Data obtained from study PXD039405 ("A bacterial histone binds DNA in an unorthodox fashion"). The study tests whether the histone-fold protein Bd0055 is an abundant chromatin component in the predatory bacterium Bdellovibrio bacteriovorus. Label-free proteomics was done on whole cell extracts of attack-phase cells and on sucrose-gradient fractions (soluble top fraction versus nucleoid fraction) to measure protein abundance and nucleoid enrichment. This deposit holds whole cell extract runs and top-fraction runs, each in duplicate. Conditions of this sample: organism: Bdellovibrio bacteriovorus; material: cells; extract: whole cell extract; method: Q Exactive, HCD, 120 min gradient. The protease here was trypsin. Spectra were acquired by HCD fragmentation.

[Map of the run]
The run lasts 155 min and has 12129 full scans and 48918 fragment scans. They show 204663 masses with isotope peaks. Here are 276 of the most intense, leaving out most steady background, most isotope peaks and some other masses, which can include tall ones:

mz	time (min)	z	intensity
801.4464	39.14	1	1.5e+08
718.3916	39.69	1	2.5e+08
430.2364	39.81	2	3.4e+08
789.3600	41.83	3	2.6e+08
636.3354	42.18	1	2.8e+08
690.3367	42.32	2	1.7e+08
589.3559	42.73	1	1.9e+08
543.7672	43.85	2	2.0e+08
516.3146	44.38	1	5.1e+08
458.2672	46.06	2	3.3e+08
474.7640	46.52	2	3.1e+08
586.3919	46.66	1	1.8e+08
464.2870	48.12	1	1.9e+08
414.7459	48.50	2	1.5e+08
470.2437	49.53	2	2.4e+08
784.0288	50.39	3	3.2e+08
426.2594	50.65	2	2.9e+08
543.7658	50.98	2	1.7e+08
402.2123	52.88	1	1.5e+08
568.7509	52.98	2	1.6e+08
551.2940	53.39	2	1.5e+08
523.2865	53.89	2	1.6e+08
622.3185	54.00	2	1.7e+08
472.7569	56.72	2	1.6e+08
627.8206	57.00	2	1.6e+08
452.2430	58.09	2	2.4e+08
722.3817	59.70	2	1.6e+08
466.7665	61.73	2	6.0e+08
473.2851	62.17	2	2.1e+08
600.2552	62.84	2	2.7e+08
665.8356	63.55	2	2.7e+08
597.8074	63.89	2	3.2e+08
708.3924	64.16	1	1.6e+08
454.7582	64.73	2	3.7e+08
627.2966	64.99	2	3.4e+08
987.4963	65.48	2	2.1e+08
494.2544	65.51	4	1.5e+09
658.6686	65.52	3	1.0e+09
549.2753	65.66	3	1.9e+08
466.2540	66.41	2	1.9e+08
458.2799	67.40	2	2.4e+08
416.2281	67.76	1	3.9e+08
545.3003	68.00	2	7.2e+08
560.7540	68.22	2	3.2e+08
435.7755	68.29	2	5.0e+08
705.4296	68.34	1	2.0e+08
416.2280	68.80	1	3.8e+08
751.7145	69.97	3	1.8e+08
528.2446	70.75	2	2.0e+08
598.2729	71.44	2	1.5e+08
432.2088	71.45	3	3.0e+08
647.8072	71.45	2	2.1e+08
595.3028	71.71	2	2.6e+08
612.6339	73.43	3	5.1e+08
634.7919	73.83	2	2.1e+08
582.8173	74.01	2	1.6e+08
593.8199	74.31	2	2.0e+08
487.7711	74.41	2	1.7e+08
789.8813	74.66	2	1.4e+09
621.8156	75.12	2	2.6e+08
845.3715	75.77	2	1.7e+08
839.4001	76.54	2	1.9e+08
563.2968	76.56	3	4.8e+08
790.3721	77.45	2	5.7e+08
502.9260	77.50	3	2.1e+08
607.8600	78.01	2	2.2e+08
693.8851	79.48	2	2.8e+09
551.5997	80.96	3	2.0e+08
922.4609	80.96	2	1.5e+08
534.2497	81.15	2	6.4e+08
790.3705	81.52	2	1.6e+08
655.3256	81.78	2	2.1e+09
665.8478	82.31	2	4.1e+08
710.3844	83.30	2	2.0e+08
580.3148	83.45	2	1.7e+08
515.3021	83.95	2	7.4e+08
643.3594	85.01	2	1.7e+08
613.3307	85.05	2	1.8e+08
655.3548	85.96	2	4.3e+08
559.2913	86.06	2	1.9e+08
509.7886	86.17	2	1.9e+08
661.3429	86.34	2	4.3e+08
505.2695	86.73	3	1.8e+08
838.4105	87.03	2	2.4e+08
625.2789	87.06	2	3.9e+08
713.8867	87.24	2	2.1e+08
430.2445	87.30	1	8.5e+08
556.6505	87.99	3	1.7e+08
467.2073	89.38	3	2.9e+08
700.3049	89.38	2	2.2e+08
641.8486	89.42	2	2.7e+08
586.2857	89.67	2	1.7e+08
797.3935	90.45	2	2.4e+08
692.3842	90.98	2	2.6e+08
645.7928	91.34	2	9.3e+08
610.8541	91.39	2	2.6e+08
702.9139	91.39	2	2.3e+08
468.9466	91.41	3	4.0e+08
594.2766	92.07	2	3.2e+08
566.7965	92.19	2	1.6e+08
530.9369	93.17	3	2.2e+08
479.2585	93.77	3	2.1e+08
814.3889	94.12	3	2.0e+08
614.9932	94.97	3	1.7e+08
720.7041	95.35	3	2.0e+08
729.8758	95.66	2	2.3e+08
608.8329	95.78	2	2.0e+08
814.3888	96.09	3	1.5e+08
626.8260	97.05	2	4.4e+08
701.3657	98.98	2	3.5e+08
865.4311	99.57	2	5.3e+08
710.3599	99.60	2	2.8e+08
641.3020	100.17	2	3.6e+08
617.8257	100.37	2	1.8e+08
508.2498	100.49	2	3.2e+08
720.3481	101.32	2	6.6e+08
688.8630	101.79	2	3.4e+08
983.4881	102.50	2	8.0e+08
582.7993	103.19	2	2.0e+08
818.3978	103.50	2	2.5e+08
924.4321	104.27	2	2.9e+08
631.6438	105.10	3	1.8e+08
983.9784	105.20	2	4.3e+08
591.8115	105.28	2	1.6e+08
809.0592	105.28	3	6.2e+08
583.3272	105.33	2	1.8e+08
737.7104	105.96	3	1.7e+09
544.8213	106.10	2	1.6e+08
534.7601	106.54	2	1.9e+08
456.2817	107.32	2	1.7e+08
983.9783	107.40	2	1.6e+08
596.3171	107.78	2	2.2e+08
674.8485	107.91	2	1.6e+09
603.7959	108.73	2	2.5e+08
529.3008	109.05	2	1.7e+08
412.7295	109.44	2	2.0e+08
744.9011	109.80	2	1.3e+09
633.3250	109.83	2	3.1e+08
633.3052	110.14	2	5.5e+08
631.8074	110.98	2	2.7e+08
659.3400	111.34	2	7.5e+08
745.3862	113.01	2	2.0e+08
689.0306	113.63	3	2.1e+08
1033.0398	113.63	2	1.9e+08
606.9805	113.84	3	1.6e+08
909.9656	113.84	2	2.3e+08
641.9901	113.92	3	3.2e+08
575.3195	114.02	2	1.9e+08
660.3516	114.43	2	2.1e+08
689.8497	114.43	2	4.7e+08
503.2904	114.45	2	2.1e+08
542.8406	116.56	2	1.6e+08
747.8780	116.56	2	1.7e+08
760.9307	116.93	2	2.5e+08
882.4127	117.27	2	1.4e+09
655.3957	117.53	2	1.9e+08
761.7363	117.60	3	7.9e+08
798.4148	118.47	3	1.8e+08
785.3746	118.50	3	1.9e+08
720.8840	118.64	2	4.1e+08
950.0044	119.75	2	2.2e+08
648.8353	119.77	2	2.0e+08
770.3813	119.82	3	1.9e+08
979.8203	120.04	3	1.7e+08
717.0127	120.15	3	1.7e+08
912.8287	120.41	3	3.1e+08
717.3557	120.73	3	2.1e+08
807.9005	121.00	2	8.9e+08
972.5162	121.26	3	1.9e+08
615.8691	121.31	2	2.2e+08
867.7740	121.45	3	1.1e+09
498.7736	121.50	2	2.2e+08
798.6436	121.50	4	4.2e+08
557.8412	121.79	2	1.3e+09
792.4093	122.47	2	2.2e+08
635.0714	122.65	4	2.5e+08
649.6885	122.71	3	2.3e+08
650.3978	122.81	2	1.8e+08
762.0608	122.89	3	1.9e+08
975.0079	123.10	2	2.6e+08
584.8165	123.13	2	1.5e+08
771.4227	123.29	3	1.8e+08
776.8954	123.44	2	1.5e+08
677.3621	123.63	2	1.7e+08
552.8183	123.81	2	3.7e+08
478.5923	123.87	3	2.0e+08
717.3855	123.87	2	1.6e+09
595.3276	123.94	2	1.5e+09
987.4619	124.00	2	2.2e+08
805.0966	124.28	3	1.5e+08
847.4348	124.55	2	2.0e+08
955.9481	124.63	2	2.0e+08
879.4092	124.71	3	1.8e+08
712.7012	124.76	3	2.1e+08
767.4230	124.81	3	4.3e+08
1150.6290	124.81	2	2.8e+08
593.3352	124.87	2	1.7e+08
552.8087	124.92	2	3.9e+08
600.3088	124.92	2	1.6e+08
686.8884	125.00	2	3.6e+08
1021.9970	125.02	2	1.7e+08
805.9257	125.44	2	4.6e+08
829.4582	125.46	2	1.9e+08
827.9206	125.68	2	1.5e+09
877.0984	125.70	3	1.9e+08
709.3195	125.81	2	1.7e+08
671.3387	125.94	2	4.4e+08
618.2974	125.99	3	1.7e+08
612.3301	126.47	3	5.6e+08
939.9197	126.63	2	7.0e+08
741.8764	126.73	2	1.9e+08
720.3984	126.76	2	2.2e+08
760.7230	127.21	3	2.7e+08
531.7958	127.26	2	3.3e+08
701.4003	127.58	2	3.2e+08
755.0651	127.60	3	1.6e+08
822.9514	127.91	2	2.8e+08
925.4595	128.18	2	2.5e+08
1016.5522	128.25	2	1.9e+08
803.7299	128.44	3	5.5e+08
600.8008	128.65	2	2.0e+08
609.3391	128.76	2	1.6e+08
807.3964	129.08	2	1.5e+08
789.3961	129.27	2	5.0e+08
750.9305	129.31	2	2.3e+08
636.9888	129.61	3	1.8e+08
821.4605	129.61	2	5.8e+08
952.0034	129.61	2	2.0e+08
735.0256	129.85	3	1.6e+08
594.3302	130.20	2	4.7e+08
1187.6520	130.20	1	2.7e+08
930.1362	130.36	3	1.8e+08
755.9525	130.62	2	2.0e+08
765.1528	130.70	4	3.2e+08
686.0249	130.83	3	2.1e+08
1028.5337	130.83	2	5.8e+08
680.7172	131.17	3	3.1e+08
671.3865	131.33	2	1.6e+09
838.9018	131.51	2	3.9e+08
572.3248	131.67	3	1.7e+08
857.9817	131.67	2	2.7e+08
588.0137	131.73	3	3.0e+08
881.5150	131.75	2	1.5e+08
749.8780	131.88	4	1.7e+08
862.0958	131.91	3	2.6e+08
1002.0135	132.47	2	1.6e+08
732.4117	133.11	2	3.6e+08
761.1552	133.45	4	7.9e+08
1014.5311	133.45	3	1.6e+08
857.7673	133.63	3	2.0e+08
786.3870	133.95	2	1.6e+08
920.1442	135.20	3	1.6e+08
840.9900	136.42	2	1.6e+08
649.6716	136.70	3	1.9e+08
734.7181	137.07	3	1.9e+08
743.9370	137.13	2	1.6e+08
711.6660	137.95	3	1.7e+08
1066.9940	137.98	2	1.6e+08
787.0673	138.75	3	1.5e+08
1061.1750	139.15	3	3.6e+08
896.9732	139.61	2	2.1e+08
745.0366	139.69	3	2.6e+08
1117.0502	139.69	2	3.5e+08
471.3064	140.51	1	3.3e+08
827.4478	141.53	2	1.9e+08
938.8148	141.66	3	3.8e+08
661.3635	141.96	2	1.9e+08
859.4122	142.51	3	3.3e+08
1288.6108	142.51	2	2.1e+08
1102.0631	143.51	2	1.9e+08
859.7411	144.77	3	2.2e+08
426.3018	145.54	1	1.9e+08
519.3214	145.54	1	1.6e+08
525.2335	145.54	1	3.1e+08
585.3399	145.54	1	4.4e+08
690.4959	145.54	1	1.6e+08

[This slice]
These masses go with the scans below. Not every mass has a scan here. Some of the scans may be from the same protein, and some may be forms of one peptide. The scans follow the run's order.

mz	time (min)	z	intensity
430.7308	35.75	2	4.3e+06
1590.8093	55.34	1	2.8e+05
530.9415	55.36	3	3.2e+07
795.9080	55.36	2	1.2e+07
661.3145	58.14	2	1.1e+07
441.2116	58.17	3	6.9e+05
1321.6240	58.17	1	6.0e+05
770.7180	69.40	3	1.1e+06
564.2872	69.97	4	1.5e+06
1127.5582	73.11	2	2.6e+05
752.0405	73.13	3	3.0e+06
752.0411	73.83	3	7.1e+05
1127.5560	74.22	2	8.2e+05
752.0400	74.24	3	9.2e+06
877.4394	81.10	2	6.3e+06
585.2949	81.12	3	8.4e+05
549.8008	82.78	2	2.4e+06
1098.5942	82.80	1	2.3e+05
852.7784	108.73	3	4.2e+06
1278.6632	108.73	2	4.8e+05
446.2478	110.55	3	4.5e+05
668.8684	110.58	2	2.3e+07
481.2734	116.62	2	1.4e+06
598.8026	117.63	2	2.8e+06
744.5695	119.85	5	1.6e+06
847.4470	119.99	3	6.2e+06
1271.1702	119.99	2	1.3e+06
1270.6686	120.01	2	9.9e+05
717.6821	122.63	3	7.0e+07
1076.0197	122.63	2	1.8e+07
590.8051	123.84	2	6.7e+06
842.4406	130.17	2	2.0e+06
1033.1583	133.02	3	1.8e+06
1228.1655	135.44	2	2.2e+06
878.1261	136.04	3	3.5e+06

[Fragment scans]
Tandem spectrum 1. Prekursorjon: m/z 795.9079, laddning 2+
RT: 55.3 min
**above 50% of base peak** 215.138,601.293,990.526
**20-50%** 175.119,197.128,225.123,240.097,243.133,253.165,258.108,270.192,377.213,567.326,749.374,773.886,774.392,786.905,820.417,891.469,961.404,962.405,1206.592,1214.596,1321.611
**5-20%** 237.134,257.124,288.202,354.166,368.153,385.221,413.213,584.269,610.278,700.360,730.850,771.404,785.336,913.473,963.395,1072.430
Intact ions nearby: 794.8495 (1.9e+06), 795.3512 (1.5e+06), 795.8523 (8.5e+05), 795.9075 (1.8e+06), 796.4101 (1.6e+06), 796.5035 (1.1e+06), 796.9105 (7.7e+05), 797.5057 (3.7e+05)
Fragment ions: 175.119 is y1+ | 253.165 is b2-NH3+ | 270.192 is b2+ | 377.213 is y3+ | 385.221 is b3+ | 413.213 is b8-NH3++ | 584.269 is b5-NH3+ | 601.293 is b5+ | 700.360 is b6+ | 730.850 is y14-NH3++ | 749.374 is y7+ | 771.404 is b7+ | 786.905 is precursor-H2O++ | 820.417 is y8+ | 913.473 is b9+ | 990.526 is y10+ | 1206.592 is y12+ | 1214.596 is b12+ | 1321.611 is y13+
Interpretation: IRDTDVAAATAETTR
Est. probability: 99%
From: Flagellin (fliC2, Q6H8R6)

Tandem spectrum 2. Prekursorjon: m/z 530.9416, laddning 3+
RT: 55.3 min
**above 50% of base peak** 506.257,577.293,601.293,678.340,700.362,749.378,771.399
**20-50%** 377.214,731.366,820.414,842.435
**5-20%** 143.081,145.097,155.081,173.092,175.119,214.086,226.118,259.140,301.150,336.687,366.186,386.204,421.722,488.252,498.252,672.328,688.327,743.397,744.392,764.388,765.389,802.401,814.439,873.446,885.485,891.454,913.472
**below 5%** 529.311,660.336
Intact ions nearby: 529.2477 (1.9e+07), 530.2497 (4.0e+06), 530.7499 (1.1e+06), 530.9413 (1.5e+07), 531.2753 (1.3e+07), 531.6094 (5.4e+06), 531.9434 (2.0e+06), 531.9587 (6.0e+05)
Same neutral mass as scan 1, at another charge and at about the same time. The peaks in common include that scan's b5+, b6+, b7+, b9+, y1+, y3+, y7+ and y8+.
Fragment ions: 143.081 is internal AA | 145.097 is internal AT-CO | 155.081 is internal AT-H2O | 173.092 is internal AT | 175.119 is y1+ | 259.140 is y2-NH3+ | 301.150 is b5++ | 366.186 is y7-H2O++ | 377.214 is y3+ | 386.204 is b7++ | 421.722 is b8++ | 506.257 is y4+ | 577.293 is y5+ | 601.293 is b5+ | 660.336 is y6-H2O+ | 678.340 is y6+ | 700.362 is b6+ | 731.366 is y7-H2O+ | 749.378 is y7+ | 771.399 is b7+ | 802.401 is y8-H2O+ | 814.439 is a8+ | 820.414 is y8+ | 842.435 is b8+ | 873.446 is y9-H2O+ | 891.454 is y9+ | 913.472 is b9+
Interpretation: IRDTDVAAATAETTR
Est. probability: 99%
From: Flagellin (fliC2, Q6H8R6)

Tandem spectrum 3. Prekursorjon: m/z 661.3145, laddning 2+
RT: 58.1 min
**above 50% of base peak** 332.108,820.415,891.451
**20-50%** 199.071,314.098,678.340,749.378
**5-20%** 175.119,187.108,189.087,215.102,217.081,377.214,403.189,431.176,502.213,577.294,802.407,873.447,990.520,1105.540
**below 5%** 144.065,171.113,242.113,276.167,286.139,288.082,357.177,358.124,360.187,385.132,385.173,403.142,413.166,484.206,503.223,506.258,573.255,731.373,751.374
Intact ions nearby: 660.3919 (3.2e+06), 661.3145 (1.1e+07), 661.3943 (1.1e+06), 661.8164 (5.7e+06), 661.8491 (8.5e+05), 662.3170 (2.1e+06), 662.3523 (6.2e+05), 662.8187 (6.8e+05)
Against scan 1, this peptide measures about 269.19 Da lighter. Recurring here: that scan's y1+, y3+, y7+, y8+ and y10+. Moved by the same mass: that scan's b5+ to 332.108 (b3+ here), b6+ to 431.176 (b4+ here), b7+ to 502.213 (b5+ here).
Fragment ions: 171.113 is internal VA | 175.119 is y1+ | 187.108 is internal DV-CO | 189.087 is a2+ | 199.071 is b2-H2O+ | 215.102 is internal DV | 217.081 is b2+ | 276.167 is y2+ | 286.139 is internal DVA | 314.098 is b3-H2O+ | 332.108 is b3+ | 357.177 is internal DVAA | 360.187 is y3-NH3+ | 377.214 is y3+ | 413.166 is b4-H2O+ | 431.176 is b4+ | 484.206 is b5-H2O+ | 502.213 is b5+ | 506.258 is y4+ | 573.255 is b6+ | 577.294 is y5+ | 678.340 is y6+ | 731.373 is y7-H2O+ | 749.378 is y7+ | 802.407 is y8-H2O+ | 820.415 is y8+ | 873.447 is y9-H2O+ | 891.451 is y9+ | 990.520 is y10+ | 1105.540 is y11+
Interpretation: DTDVAAATAETTR
Est. probability: 99%
From: Flagellin (fliC2, Q6H8R6)

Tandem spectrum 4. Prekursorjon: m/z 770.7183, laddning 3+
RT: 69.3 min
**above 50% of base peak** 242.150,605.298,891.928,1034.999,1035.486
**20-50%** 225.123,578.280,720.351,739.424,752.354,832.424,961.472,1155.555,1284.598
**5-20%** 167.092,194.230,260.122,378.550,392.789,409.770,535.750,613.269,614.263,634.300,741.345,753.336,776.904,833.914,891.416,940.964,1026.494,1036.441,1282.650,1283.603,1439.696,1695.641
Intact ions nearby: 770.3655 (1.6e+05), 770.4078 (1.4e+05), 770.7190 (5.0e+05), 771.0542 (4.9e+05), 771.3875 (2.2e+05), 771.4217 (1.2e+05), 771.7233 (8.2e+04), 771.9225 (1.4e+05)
Fragment ions: 225.123 is b2-NH3+ | 242.150 is b2+ | 578.280 is y10++ | 605.298 is y6+ | 720.351 is y13++ | 741.345 is b7-NH3+ | 832.424 is y8+ | 833.914 is y15++ | 940.964 is y17++ | 961.472 is y9+ | 1026.494 is y19-NH3++ | 1034.999 is y19++ | 1155.555 is y10+ | 1283.603 is y11+ | 1284.598 is y11+ M+1 | 1439.696 is y13+
Interpretation: LQSTVDNLGVQH[+57.0215]ENISAANSR
Est. probability: 90%
From: Flagellin (fliC2, Q6H8R6)

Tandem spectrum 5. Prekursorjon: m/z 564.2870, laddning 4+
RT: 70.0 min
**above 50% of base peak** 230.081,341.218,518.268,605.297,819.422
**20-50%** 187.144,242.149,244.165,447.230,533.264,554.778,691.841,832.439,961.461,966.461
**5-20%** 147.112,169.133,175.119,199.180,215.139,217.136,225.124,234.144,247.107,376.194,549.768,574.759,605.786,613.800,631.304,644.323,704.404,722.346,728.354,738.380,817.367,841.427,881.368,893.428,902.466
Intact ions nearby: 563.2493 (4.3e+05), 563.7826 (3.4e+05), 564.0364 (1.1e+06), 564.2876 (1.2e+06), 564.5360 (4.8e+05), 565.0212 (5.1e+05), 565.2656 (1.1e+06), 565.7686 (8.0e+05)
Fragment ions: 175.119 is y1+ | 225.124 is b2-NH3+ | 242.149 is b2+ | 376.194 is y3+ | 447.230 is y4+ | 518.268 is y5+ | 549.768 is y10++ | 605.297 is y6+ | 613.800 is y11++ | 644.323 is b6+ | 691.841 is y13++ | 961.461 is y9+
Interpretation: LQSTVDNLGVQHENISAANSR selected as M+1
Est. probability: 99%
From: Flagellin (fliC2, Q6H8R6)

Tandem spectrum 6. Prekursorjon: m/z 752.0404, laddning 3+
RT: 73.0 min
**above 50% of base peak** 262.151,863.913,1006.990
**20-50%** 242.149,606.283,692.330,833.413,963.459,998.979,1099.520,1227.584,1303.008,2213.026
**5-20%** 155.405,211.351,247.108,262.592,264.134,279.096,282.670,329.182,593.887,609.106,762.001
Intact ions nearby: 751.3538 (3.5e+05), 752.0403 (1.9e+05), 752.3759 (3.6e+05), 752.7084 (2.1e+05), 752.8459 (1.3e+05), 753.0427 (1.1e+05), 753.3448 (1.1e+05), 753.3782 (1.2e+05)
Relative to scan 4, the neutral mass is about 56.03 Da lighter. Recurring here: scan 4's b2+. Shifted by that mass, divided by the ion's charge: that scan's y10+ to 1099.520, y11+ to 1227.584, y13++ to 692.330, y19++ to 1006.990.
Fragment ions: 242.149 is b2+ | 262.151 is y2+ | 329.182 is b3+ | 606.283 is y6+ | 692.330 is y13++ | 833.413 is y8+ | 963.459 is y18++ | 1006.990 is y19++ | 1099.520 is y10+ | 1227.584 is y11+
Interpretation: LQSTVDNLGVQHENISAAN[+0.9840]SR
Est. probability: 90%
From: Flagellin (fliC2, Q6H8R6)

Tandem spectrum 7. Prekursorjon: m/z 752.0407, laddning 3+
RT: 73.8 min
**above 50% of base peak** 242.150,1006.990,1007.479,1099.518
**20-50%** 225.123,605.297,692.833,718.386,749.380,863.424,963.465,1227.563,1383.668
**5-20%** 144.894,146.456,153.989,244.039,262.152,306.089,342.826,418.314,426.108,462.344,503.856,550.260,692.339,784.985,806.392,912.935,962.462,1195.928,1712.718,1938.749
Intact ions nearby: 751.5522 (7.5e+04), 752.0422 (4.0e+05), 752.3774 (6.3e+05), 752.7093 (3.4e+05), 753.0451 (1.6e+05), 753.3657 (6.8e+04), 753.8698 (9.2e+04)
The same precursor as scan 6. A modification may sit on another residue here, which would move the fragments between the two sites. Shared peaks include scan 6's b2+, y2+, y10+, y11+, y13++, y18++ and y19++.
Fragment ions: 225.123 is b2-NH3+ | 242.150 is b2+ | 262.152 is y2+ | 550.260 is y10++ | 605.297 is y6+ | 692.339 is y13++ | 718.386 is y7+ | 863.424 is y16++ | 912.935 is y17++ | 962.462 is y9+ | 963.465 is y18++ | 1006.990 is y19++ | 1099.518 is y10+ | 1227.563 is y11+ | 1383.668 is y13+
Interpretation: LQSTVDNLGVQHEN[+0.9840]ISAANSR
Est. probability: 98%
From: Flagellin (fliC2, Q6H8R6)

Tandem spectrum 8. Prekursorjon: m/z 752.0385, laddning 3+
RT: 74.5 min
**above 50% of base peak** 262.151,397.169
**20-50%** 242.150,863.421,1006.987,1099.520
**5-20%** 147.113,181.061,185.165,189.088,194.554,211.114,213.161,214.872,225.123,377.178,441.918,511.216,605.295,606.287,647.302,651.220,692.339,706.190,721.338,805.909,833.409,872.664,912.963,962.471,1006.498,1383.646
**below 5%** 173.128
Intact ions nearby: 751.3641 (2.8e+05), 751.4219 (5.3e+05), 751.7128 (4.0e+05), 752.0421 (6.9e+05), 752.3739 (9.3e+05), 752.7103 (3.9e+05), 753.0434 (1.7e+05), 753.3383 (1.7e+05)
Same precursor as scan 6, but 2 min later. The peaks in common include that scan's b2+, y2+, y6+, y8+, y10+, y13++ and y19++.
Fragment ions: 189.088 is internal ST | 225.123 is b2-NH3+ | 242.150 is b2+ | 262.151 is y2+ | 377.178 is y3+ | 605.295 is y11-H2O++ | 606.287 is y6+ | 692.339 is y13++ | 805.909 is y15++ | 833.409 is y8+ | 863.421 is y16++ | 912.963 is y17++ | 962.471 is y9+ | 1006.987 is y19++ | 1099.520 is y10+ | 1383.646 is y13+
Interpretation: LQSTVDNLGVQHENISAAN[+0.9840]SR
Est. probability: 99%
From: Flagellin (fliC2, Q6H8R6)

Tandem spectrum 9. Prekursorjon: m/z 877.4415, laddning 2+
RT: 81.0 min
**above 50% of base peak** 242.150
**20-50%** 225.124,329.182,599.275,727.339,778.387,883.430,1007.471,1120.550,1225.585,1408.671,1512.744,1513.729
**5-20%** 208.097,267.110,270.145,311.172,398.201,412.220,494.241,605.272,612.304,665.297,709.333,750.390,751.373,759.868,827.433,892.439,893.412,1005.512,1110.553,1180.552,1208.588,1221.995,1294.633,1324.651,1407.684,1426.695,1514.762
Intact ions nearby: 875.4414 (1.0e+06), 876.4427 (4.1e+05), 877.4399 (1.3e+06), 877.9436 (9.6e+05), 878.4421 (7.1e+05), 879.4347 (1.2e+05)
Against scan 4, this peptide measures about 556.26 Da lighter. The peaks in common include scan 4's b2+. Moved by the same mass: scan 4's y11+ to 727.339 (y6+ here), y13+ to 883.430 (y8+ here).
Fragment ions: 225.124 is b2-NH3+ | 242.150 is b2+ | 267.110 is internal HE | 311.172 is b3-H2O+ | 329.182 is b3+ | 412.220 is b4-H2O+ | 599.275 is y5+ | 709.333 is y6-H2O+ | 727.339 is y6+ | 759.868 is b14-NH3++ | 883.430 is y8+ | 1110.553 is y10+ | 1225.585 is y11+ | 1324.651 is y12+ | 1407.684 is y13-H2O+ | 1408.671 is y13-NH3+ | 1512.744 is y14+
Interpretation: LQSTVDNLGVQHENIS
Est. probability: 99%
From: Flagellin (fliC2, Q6H8R6)

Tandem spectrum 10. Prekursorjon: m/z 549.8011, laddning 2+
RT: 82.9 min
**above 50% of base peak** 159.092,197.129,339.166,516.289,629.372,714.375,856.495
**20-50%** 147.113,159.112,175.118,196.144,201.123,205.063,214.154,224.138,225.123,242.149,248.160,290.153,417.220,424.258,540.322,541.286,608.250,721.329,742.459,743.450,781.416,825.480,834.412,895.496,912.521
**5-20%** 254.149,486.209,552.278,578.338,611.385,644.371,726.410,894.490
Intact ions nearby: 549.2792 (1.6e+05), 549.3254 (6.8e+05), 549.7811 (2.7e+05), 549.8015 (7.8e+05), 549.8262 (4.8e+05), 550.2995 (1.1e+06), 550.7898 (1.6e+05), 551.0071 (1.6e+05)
Fragment ions: 147.113 is y1+ | 159.092 is W immonium | 248.160 is y2+ | 417.220 is b7-H2O++ | 541.286 is precursor-NH3++ | 611.385 is y5+ | 726.410 is y6+ | 825.480 is y7+ | 894.490 is y8-H2O+ | 895.496 is y8-NH3+ | 912.521 is y8+
Interpretation: WSVDHLITK
Est. probability: 99%
From: DoxD-like family protein (doxD, Q6MPS7)
Likely also present: QLNLLVQNR [z=2] - 175.118 is y1+ | 242.149 is b2+ | 516.289 is y4+ | 629.372 is y5+ | 742.459 is y6+ | 856.495 is y7+

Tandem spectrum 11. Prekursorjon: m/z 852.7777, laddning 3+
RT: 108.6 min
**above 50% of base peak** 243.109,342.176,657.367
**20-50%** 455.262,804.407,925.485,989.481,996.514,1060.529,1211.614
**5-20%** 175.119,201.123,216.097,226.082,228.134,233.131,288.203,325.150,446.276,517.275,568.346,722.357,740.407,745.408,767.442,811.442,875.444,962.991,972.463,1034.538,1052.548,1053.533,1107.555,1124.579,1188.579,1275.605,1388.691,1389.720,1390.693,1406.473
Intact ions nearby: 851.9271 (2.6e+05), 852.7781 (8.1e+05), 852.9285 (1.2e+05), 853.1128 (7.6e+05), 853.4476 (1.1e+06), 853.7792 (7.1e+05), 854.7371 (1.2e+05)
Fragment ions: 175.119 is y1+ | 201.123 is internal LS | 216.097 is internal NT | 226.082 is b2-NH3+ | 228.134 is internal QV | 243.109 is b2+ | 288.203 is y2+ | 325.150 is b3-NH3+ | 342.176 is b3+ | 446.276 is y4+ | 455.262 is b4+ | 568.346 is b5+ | 657.367 is y6+ | 740.407 is y7-CH4SO+ | 767.442 is b7+ | 804.407 is y7+ | 811.442 is y8-CH4SO+ | 875.444 is y8+ | 925.485 is y9-CH4SO+ | 972.463 is y9-NH3+ | 989.481 is y9+ | 1052.548 is b10-NH3+ | 1060.529 is y10+ | 1124.579 is y11-CH4SO+ | 1188.579 is y11+ | 1211.614 is y12-CH4SO+ | 1275.605 is y12+ | 1388.691 is y13+
Interpretation: NQVLLQANTSVLSQANAM[+15.9949]PNSALR
Est. probability: 99%
From: Flagellin (fliC2, Q6H8R6)

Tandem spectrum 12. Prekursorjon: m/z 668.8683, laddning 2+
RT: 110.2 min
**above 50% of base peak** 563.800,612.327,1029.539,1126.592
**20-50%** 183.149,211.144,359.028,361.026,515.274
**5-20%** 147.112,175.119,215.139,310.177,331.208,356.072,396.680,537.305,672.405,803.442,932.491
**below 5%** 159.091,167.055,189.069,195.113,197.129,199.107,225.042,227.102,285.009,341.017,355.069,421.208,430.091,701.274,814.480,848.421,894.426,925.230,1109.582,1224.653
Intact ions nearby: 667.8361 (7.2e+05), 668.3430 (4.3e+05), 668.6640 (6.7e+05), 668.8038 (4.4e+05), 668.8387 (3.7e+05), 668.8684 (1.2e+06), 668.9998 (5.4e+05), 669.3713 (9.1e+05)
Fragment ions: 175.119 is y1+ | 183.149 is a2+ | 195.113 is internal PP | 199.107 is internal PE-CO | 211.144 is b2+ | 227.102 is internal PE | 331.208 is y3+ | 421.208 is internal PPPE | 515.274 is y9++ | 563.800 is y10++ | 612.327 is y11++ | 672.405 is y6+ | 803.442 is y7+ | 932.491 is y8+ | 1029.539 is y9+ | 1126.592 is y10+
Interpretation: IPPPEMLVEGVR
Est. probability: 99%
From: DoxD-like family protein (doxD, Q6MPS7)

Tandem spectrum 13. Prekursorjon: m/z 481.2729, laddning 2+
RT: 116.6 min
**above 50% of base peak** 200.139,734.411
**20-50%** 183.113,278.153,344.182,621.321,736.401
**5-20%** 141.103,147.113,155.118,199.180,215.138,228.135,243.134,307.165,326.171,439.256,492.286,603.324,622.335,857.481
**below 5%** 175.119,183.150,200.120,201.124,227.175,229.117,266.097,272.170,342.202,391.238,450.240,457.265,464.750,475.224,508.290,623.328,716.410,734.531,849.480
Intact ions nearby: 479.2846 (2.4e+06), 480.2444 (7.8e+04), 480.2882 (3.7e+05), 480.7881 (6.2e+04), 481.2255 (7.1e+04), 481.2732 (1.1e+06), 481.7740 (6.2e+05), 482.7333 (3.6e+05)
Fragment ions: 147.113 is y1+ | 200.139 is a2+ | 215.138 is internal TL | 228.135 is b2+ | 243.134 is internal LE | 278.153 is y2+ | 326.171 is internal LET-H2O | 344.182 is internal LET | 391.238 is y3+ | 457.265 is internal ILET | 475.224 is internal ETLM | 492.286 is y4+ | 603.324 is y5-H2O+ | 621.321 is y5+ | 716.410 is y6-H2O+ | 734.411 is y6+
Interpretation: NILETLMK
Est. probability: 99%
From: Transglycosylase SLT domain-containing protein (Bd1830, Q6MM18)
Likely also present: LIDLFVSR [z=2] - 175.119 is y1+ | 227.175 is b2+ | 342.202 is b3+ | 508.290 is y4+ | 736.401 is y6+ | 849.480 is y7+

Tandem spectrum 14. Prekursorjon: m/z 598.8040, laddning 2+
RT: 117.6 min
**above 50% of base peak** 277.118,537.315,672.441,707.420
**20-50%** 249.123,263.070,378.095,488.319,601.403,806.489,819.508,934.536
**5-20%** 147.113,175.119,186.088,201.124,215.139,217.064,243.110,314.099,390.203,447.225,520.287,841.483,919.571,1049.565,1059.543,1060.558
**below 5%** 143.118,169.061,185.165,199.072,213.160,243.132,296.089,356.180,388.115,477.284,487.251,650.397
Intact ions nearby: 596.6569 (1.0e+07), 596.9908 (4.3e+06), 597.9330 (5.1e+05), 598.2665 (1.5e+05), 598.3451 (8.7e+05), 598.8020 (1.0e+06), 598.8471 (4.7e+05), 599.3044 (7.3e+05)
Fragment ions: 175.119 is y1+ | 199.072 is b2-CH4SO+ | 263.070 is b2+ | 314.099 is b3-CH4SO+ | 378.095 is b3+ | 447.225 is internal DFAL | 488.319 is y4+ | 601.403 is y5+ | 672.441 is y6+ | 819.508 is y7+ | 934.536 is y8+ | 1049.565 is y9+
Interpretation: M[+15.9949]DDFALTVLR
Est. probability: 99%
From: DoxD-like family protein (doxD, Q6MPS7)
Likely also present: FELVGIPPAPR [z=2] - 277.118 is b2+ | 390.203 is b3+ | 537.315 is y5+ | 650.397 is y6+ | 707.420 is y7+ | 806.489 is y8+ | 919.571 is y9+

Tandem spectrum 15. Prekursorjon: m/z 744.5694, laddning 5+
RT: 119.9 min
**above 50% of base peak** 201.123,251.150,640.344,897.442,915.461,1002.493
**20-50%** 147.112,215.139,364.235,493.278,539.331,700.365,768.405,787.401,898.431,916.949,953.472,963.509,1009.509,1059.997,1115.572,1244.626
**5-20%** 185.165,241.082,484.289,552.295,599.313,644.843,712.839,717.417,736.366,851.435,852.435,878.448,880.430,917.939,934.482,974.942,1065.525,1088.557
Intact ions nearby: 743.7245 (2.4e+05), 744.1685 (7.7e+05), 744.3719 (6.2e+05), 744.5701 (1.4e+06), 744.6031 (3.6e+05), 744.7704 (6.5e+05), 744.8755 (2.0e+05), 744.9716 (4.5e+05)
Fragment ions: 147.112 is y1+ | 201.123 is internal LS | 251.150 is b2+ | 364.235 is b3+ | 484.289 is y4+ | 493.278 is b4+ | 599.313 is y5+ | 640.344 is b5+ | 700.365 is y6+ | 768.405 is b6+ | 787.401 is y7+ | 851.435 is b14++ | 880.430 is b7-NH3+ | 897.442 is b7+ | 898.431 is y8-NH3+ | 915.461 is y8+ | 1002.493 is y9+ | 1115.572 is y10+ | 1244.626 is y11+
Interpretation: LHLEFQEPLASHWIQMNVNGQELSQSTDSHLK selected as M+2
Est. probability: 75%
Runners-up: LHLEFQEPLASHWIQMNVN[+0.9840]GQELSQSTDSHLK selected as M+1 [15%]; LHLEFQEPLASHWIQMN[+0.9840]VNGQELSQSTDSHLK selected as M+1 [5%]
Either deamidation, or the instrument picked a heavier isotope.
From: Adhesin domain-containing protein (Bd3310, Q6MI60)

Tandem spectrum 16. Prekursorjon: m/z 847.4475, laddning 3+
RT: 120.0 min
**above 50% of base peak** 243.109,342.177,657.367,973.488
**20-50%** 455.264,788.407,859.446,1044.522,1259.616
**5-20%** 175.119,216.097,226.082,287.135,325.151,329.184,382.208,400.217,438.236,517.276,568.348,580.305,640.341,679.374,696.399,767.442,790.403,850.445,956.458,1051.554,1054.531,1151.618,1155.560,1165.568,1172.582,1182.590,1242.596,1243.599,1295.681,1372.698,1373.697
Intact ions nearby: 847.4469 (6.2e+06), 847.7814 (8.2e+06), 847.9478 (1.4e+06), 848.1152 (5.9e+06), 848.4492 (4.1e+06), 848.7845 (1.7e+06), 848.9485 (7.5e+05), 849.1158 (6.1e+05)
Relative to scan 11, the neutral mass is about 15.99 Da lighter. Shared peaks include scan 11's b2+, b3+, b4+, b5+, b7+, y1+ and y6+. Moved by the same mass: scan 11's y7+ to 788.407, y8+ to 859.446, y9+ to 973.488, y10+ to 1044.522, y11+ to 1172.582.
Fragment ions: 175.119 is y1+ | 216.097 is internal NT | 226.082 is b2-NH3+ | 243.109 is b2+ | 287.135 is internal ANT | 325.151 is b3-NH3+ | 329.184 is y6++ | 342.177 is b3+ | 400.217 is internal LSQA | 438.236 is b4-NH3+ | 455.264 is b4+ | 568.348 is b5+ | 640.341 is y6-NH3+ | 657.367 is y6+ | 679.374 is b6-NH3+ | 696.399 is b6+ | 767.442 is b7+ | 788.407 is y7+ | 859.446 is y8+ | 956.458 is y9-NH3+ | 973.488 is y9+ | 1044.522 is y10+ | 1051.554 is b10-H2O+ | 1155.560 is y11-NH3+ | 1172.582 is y11+ | 1242.596 is y12-NH3+ | 1243.599 is y12-NH3+ M+1 | 1259.616 is y12+ | 1372.698 is y13+ | 1373.697 is y13+ M+1
Interpretation: NQVLLQANTSVLSQANAMPNSALR
Est. probability: 99%
From: Flagellin (fliC2, Q6H8R6)

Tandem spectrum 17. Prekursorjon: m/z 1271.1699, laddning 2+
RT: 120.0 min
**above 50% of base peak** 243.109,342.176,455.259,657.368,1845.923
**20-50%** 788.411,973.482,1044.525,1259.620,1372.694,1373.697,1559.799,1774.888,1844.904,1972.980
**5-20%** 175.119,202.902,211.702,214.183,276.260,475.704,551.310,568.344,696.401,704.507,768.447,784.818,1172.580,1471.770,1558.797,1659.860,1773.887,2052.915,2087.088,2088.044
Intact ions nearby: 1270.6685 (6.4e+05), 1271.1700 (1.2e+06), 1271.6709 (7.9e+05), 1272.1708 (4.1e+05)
Fragment ions: 175.119 is y1+ | 243.109 is b2+ | 342.176 is b3+ | 455.259 is b4+ | 551.310 is b5-NH3+ | 568.344 is b5+ | 657.368 is y6+ | 696.401 is b6+ | 788.411 is y7+ | 973.482 is y9+ | 1044.525 is y10+ | 1172.580 is y11+ | 1259.620 is y12+ | 1372.694 is y13+ | 1373.697 is y13+ M+1 | 1471.770 is y14+ | 1558.797 is y15+ | 1559.799 is y15+ M+1 | 1659.860 is y16+ | 1773.887 is y17+ | 1774.888 is y17+ M+1 | 1844.904 is y18+ | 1845.923 is y18+ M+1 | 1972.980 is y19+
Interpretation: NQVLLQANTSVLSQANAMPNSALR selected as M+1
Est. probability: 99%
From: Flagellin (fliC2, Q6H8R6)

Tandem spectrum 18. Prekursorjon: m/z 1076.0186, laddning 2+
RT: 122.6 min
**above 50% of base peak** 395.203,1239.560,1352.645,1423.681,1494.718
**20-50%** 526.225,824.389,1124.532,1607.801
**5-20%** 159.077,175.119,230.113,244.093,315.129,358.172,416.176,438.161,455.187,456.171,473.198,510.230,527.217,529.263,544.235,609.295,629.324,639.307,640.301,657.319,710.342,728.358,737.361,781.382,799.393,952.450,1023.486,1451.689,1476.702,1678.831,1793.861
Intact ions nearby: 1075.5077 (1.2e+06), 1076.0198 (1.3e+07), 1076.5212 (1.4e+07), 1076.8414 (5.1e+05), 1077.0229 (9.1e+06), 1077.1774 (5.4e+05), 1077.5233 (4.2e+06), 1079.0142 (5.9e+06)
Fragment ions: 159.077 is b2+ | 175.119 is y1+ | 230.113 is b3+ | 244.093 is internal QD | 315.129 is internal AQD | 358.172 is b4+ | 395.203 is y3+ | 416.176 is internal DTAQ | 455.187 is b5-H2O+ | 456.171 is b5-NH3+ | 473.198 is b5+ | 510.230 is y4+ | 526.225 is b6-H2O+ | 544.235 is b6+ | 609.295 is y5+ | 629.324 is a7+ | 639.307 is b7-H2O+ | 657.319 is b7+ | 710.342 is b8-H2O+ | 728.358 is b8+ | 737.361 is y6+ | 781.382 is b9-H2O+ | 799.393 is b9+ | 824.389 is y7+ | 952.450 is y8+ | 1023.486 is y9+ | 1124.532 is y10+ | 1239.560 is y11+ | 1352.645 is y12+ | 1423.681 is y13+ | 1476.702 is y14-H2O+ | 1494.718 is y14+ | 1607.801 is y15+ | 1678.831 is y16+ | 1793.861 is y17+
Interpretation: TGAQDALAAIDTAQSQVN[+0.9840]GYR
Est. probability: 99%
From: Flagellin (fliC2, Q6H8R6)

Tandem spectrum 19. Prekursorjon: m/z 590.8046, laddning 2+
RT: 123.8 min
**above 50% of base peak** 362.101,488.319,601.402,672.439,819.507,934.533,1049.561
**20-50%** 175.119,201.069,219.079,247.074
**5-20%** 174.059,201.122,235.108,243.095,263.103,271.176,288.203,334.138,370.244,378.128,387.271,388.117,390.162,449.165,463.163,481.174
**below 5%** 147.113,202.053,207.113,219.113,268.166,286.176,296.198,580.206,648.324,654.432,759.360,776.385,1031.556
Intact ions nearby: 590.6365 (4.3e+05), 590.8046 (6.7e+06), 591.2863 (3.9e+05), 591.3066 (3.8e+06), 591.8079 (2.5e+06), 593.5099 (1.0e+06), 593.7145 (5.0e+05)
Against scan 14, this peptide measures about 16.00 Da lighter. Shared peaks include that scan's y1+, y4+, y5+, y6+, y7+, y8+ and y9+. Moved by the same mass: scan 14's b2+ to 247.074, b3+ to 362.101.
Fragment ions: 175.119 is y1+ | 201.122 is internal TV | 219.079 is a2+ | 219.113 is internal FA | 235.108 is internal DF-CO | 247.074 is b2+ | 263.103 is internal DF | 268.166 is internal ALT-H2O | 271.176 is y2-NH3+ | 286.176 is internal ALT | 288.203 is y2+ | 334.138 is internal DFA | 362.101 is b3+ | 370.244 is y3-NH3+ | 378.128 is internal DDF | 387.271 is y3+ | 449.165 is internal DDFA | 488.319 is y4+ | 580.206 is b5+ | 601.402 is y5+ | 654.432 is y6-H2O+ | 672.439 is y6+ | 819.507 is y7+ | 934.533 is y8+ | 1031.556 is y9-H2O+ | 1049.561 is y9+
Interpretation: MDDFALTVLR
Est. probability: 99%
From: DoxD-like family protein (doxD, Q6MPS7)

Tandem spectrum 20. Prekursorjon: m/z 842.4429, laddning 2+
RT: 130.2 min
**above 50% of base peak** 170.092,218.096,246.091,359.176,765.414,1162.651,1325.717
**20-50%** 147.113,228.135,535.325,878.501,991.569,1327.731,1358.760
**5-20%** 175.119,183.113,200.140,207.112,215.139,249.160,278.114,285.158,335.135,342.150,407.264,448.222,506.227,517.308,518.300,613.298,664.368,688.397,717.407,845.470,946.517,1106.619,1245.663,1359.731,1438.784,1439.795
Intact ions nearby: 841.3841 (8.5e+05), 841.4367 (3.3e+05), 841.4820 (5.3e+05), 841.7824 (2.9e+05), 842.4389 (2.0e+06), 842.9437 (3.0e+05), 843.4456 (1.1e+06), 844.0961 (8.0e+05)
Fragment ions: 147.113 is y1+ | 215.139 is internal IT | 218.096 is a2+ | 246.091 is b2+ | 285.158 is internal GNL | 335.135 is internal YGN | 342.150 is b3-NH3+ | 359.176 is b3+ | 407.264 is y3+ | 448.222 is internal LYGN | 506.227 is internal TEQF | 518.300 is y4-NH3+ | 535.325 is y4+ | 664.368 is y5+ | 765.414 is y6+ | 878.501 is y7+ | 1162.651 is y10+ | 1325.717 is y11+ | 1438.784 is y12+
Interpretation: NMLYGNLITEQFLK
Est. probability: 99%
From: Spermidine/putrescine transport system permease protein (potB, Q6MN43)
Likely also present: QVVIDAITQGMLVAAR [z=2] - 175.119 is y1+ | 228.135 is b2+ | 717.407 is y7+ | 845.470 is y8+ | 946.517 is y9+ | 1245.663 is y12+ | 1439.795 is b14+

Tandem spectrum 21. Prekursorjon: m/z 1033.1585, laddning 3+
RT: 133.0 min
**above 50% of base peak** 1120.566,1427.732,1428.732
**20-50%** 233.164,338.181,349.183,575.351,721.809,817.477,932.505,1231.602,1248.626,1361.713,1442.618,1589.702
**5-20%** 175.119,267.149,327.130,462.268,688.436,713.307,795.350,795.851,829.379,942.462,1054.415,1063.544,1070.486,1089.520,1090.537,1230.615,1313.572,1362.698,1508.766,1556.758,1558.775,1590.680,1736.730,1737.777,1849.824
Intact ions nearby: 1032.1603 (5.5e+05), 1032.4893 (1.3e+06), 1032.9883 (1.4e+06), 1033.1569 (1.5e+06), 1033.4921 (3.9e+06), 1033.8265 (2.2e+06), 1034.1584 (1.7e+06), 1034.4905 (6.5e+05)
Fragment ions: 175.119 is y1+ | 233.164 is a2+ | 349.183 is y3+ | 462.268 is y4+ | 575.351 is y5+ | 688.436 is y6+ | 713.307 is b12-NH3++ | 721.809 is b12++ | 795.350 is b13++ | 795.851 is b13++ M+1 | 817.477 is y7+ | 932.505 is y8+ | 1063.544 is y9+ | 1070.486 is b9+ | 1120.566 is y10+ | 1230.615 is y11-H2O+ | 1231.602 is y11-NH3+ | 1248.626 is y11+ | 1313.572 is b11+ | 1361.713 is y12+ | 1442.618 is b12+ | 1508.766 is y13+ | 1589.702 is b13+ | 1849.824 is b15+
Interpretation: FLQGQTHEENEEFFLQGMDEILISSR
Est. probability: 99%
From: Adhesin domain-containing protein (Bd3310, Q6MI60)

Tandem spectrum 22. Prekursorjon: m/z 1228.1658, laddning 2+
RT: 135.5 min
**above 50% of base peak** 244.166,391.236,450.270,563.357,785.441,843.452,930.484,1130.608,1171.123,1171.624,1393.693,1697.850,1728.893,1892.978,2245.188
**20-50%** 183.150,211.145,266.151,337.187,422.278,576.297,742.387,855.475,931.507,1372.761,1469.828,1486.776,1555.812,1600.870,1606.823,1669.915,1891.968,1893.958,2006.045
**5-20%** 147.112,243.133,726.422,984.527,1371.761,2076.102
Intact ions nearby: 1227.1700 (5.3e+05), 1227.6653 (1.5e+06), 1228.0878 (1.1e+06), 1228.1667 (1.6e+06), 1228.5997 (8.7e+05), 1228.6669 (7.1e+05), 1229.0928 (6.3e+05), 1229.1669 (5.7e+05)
Fragment ions: 147.112 is y1+ | 183.150 is a2+ | 211.145 is b2+ | 243.133 is internal EL | 266.151 is internal PPA | 337.187 is internal PPAA | 422.278 is a5+ | 450.270 is b5+ | 563.357 is b6+ | 576.297 is y5+ | 726.422 is b7+ | 843.452 is y8+ | 855.475 is b8+ | 930.484 is y9+ | 1130.608 is y11+ | 1171.123 is y22++ | 1171.624 is y22++ M+1 | 1371.761 is y13+ | 1372.761 is y13+ M+1 | 1486.776 is y14+ | 1728.893 is y16+ | 1891.968 is y17+ | 1892.978 is y17+ M+1 | 2076.102 is y19+
Interpretation: LPPAALYELDLQSISGPIDNSLK selected as M+1
Est. probability: 99%
From: Adhesin domain-containing protein (Bd3310, Q6MI60)

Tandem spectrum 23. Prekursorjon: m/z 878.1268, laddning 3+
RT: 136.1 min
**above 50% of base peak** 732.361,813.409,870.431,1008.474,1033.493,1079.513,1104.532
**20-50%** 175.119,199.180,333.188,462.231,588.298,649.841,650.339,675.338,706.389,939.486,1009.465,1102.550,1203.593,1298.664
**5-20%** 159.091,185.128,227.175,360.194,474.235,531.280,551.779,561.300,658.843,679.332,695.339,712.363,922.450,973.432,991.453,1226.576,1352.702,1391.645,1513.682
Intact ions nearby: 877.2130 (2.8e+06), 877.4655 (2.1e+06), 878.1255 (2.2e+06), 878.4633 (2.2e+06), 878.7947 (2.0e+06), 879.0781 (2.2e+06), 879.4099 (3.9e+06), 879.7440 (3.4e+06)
Fragment ions: 185.128 is b2+ | 531.280 is y5+ | 588.298 is y6+ | 649.841 is y13-H2O++ | 650.339 is y13-H2O++ M+1 | 658.843 is y13++ | 695.339 is b7-NH3+ | 712.363 is b7+ | 813.409 is y8+ | 870.431 is y9+ | 939.486 is b9+ | 1033.493 is y10+ | 1102.550 is b10+ | 1104.532 is y11+ | 1203.593 is y12+ | 1298.664 is b12-H2O+
Interpretation: LAANQDVLNYLTLVAYGPQGPSEAK
Est. probability: 99%
From: Transglycosylase SLT domain-containing protein (Bd1830, Q6MM18)

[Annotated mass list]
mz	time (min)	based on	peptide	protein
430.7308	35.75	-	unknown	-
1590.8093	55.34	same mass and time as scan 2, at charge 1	IRDTDVAAATAETTR	fliC2
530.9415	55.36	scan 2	IRDTDVAAATAETTR	fliC2
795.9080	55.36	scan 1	IRDTDVAAATAETTR	fliC2
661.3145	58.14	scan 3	DTDVAAATAETTR	fliC2
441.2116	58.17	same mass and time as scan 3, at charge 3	DTDVAAATAETTR	fliC2
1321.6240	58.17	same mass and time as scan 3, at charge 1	DTDVAAATAETTR	fliC2
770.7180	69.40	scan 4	LQSTVDNLGVQH[+57.0215]ENISAANSR	fliC2
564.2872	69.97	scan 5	LQSTVDNLGVQHENISAANSR selected as M+1	fliC2
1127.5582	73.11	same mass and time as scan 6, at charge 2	LQSTVDNLGVQHENISAAN[+0.9840]SR	fliC2
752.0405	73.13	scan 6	LQSTVDNLGVQHENISAAN[+0.9840]SR	fliC2
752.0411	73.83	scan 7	LQSTVDNLGVQHEN[+0.9840]ISAANSR	fliC2
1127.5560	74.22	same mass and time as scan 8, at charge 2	LQSTVDNLGVQHENISAAN[+0.9840]SR	fliC2
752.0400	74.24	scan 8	LQSTVDNLGVQHENISAAN[+0.9840]SR	fliC2
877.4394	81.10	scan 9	LQSTVDNLGVQHENIS	fliC2
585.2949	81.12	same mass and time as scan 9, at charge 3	LQSTVDNLGVQHENIS	fliC2
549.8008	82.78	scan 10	WSVDHLITK	doxD
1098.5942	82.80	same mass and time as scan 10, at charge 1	WSVDHLITK	doxD
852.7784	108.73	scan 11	NQVLLQANTSVLSQANAM[+15.9949]PNSALR	fliC2
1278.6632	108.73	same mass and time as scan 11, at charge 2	NQVLLQANTSVLSQANAM[+15.9949]PNSALR	fliC2
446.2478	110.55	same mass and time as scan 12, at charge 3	IPPPEMLVEGVR	doxD
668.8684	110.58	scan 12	IPPPEMLVEGVR	doxD
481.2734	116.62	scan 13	NILETLMK	Transglycosylase SLT domain-containing protein (Q6MM18)
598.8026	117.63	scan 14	M[+15.9949]DDFALTVLR	doxD
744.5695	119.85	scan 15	LHLEFQEPLASHWIQMNVNGQELSQSTDSHLK selected as M+2 (uncertain)	Adhesin domain-containing protein (Q6MI60)
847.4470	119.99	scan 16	NQVLLQANTSVLSQANAMPNSALR	fliC2
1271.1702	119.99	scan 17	NQVLLQANTSVLSQANAMPNSALR selected as M+1	fliC2
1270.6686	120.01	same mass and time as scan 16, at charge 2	NQVLLQANTSVLSQANAMPNSALR	fliC2
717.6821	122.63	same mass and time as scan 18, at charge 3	TGAQDALAAIDTAQSQVN[+0.9840]GYR	fliC2
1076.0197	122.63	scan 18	TGAQDALAAIDTAQSQVN[+0.9840]GYR	fliC2
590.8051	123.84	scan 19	MDDFALTVLR	doxD
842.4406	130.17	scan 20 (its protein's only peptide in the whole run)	NMLYGNLITEQFLK	potB (rests on one peptide)
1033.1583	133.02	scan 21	FLQGQTHEENEEFFLQGMDEILISSR	Adhesin domain-containing protein (Q6MI60)
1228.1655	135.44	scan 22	LPPAALYELDLQSISGPIDNSLK selected as M+1	Adhesin domain-containing protein (Q6MI60)
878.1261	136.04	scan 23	LAANQDVLNYLTLVAYGPQGPSEAK	Transglycosylase SLT domain-containing protein (Q6MM18)

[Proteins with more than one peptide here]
- Scans 1, 2, 3, 4, 5, 6, 7, 8, 9, 11, 16, 17 and 18: 6 peptides of Flagellin (fliC2, Q6H8R6). These scans cover residues 185-205 and 215-274 of its 277 residues.
- Scans 10, 12, 14 and 19: 3 peptides of DoxD-like family protein (doxD, Q6MPS7). These scans cover residues 28-37, 53-64 and 143-151 of its 153 residues.
- Scans 13 and 23: 2 peptides of Transglycosylase SLT domain-containing protein (Bd1830, Q6MM18). These scans cover residues 251-258 and 328-352 of its 412 residues.
- Scans 15, 21 and 22: 3 peptides of Adhesin domain-containing protein (Bd3310, Q6MI60). These scans cover residues 45-70, 110-141 and 167-189 of its 220 residues.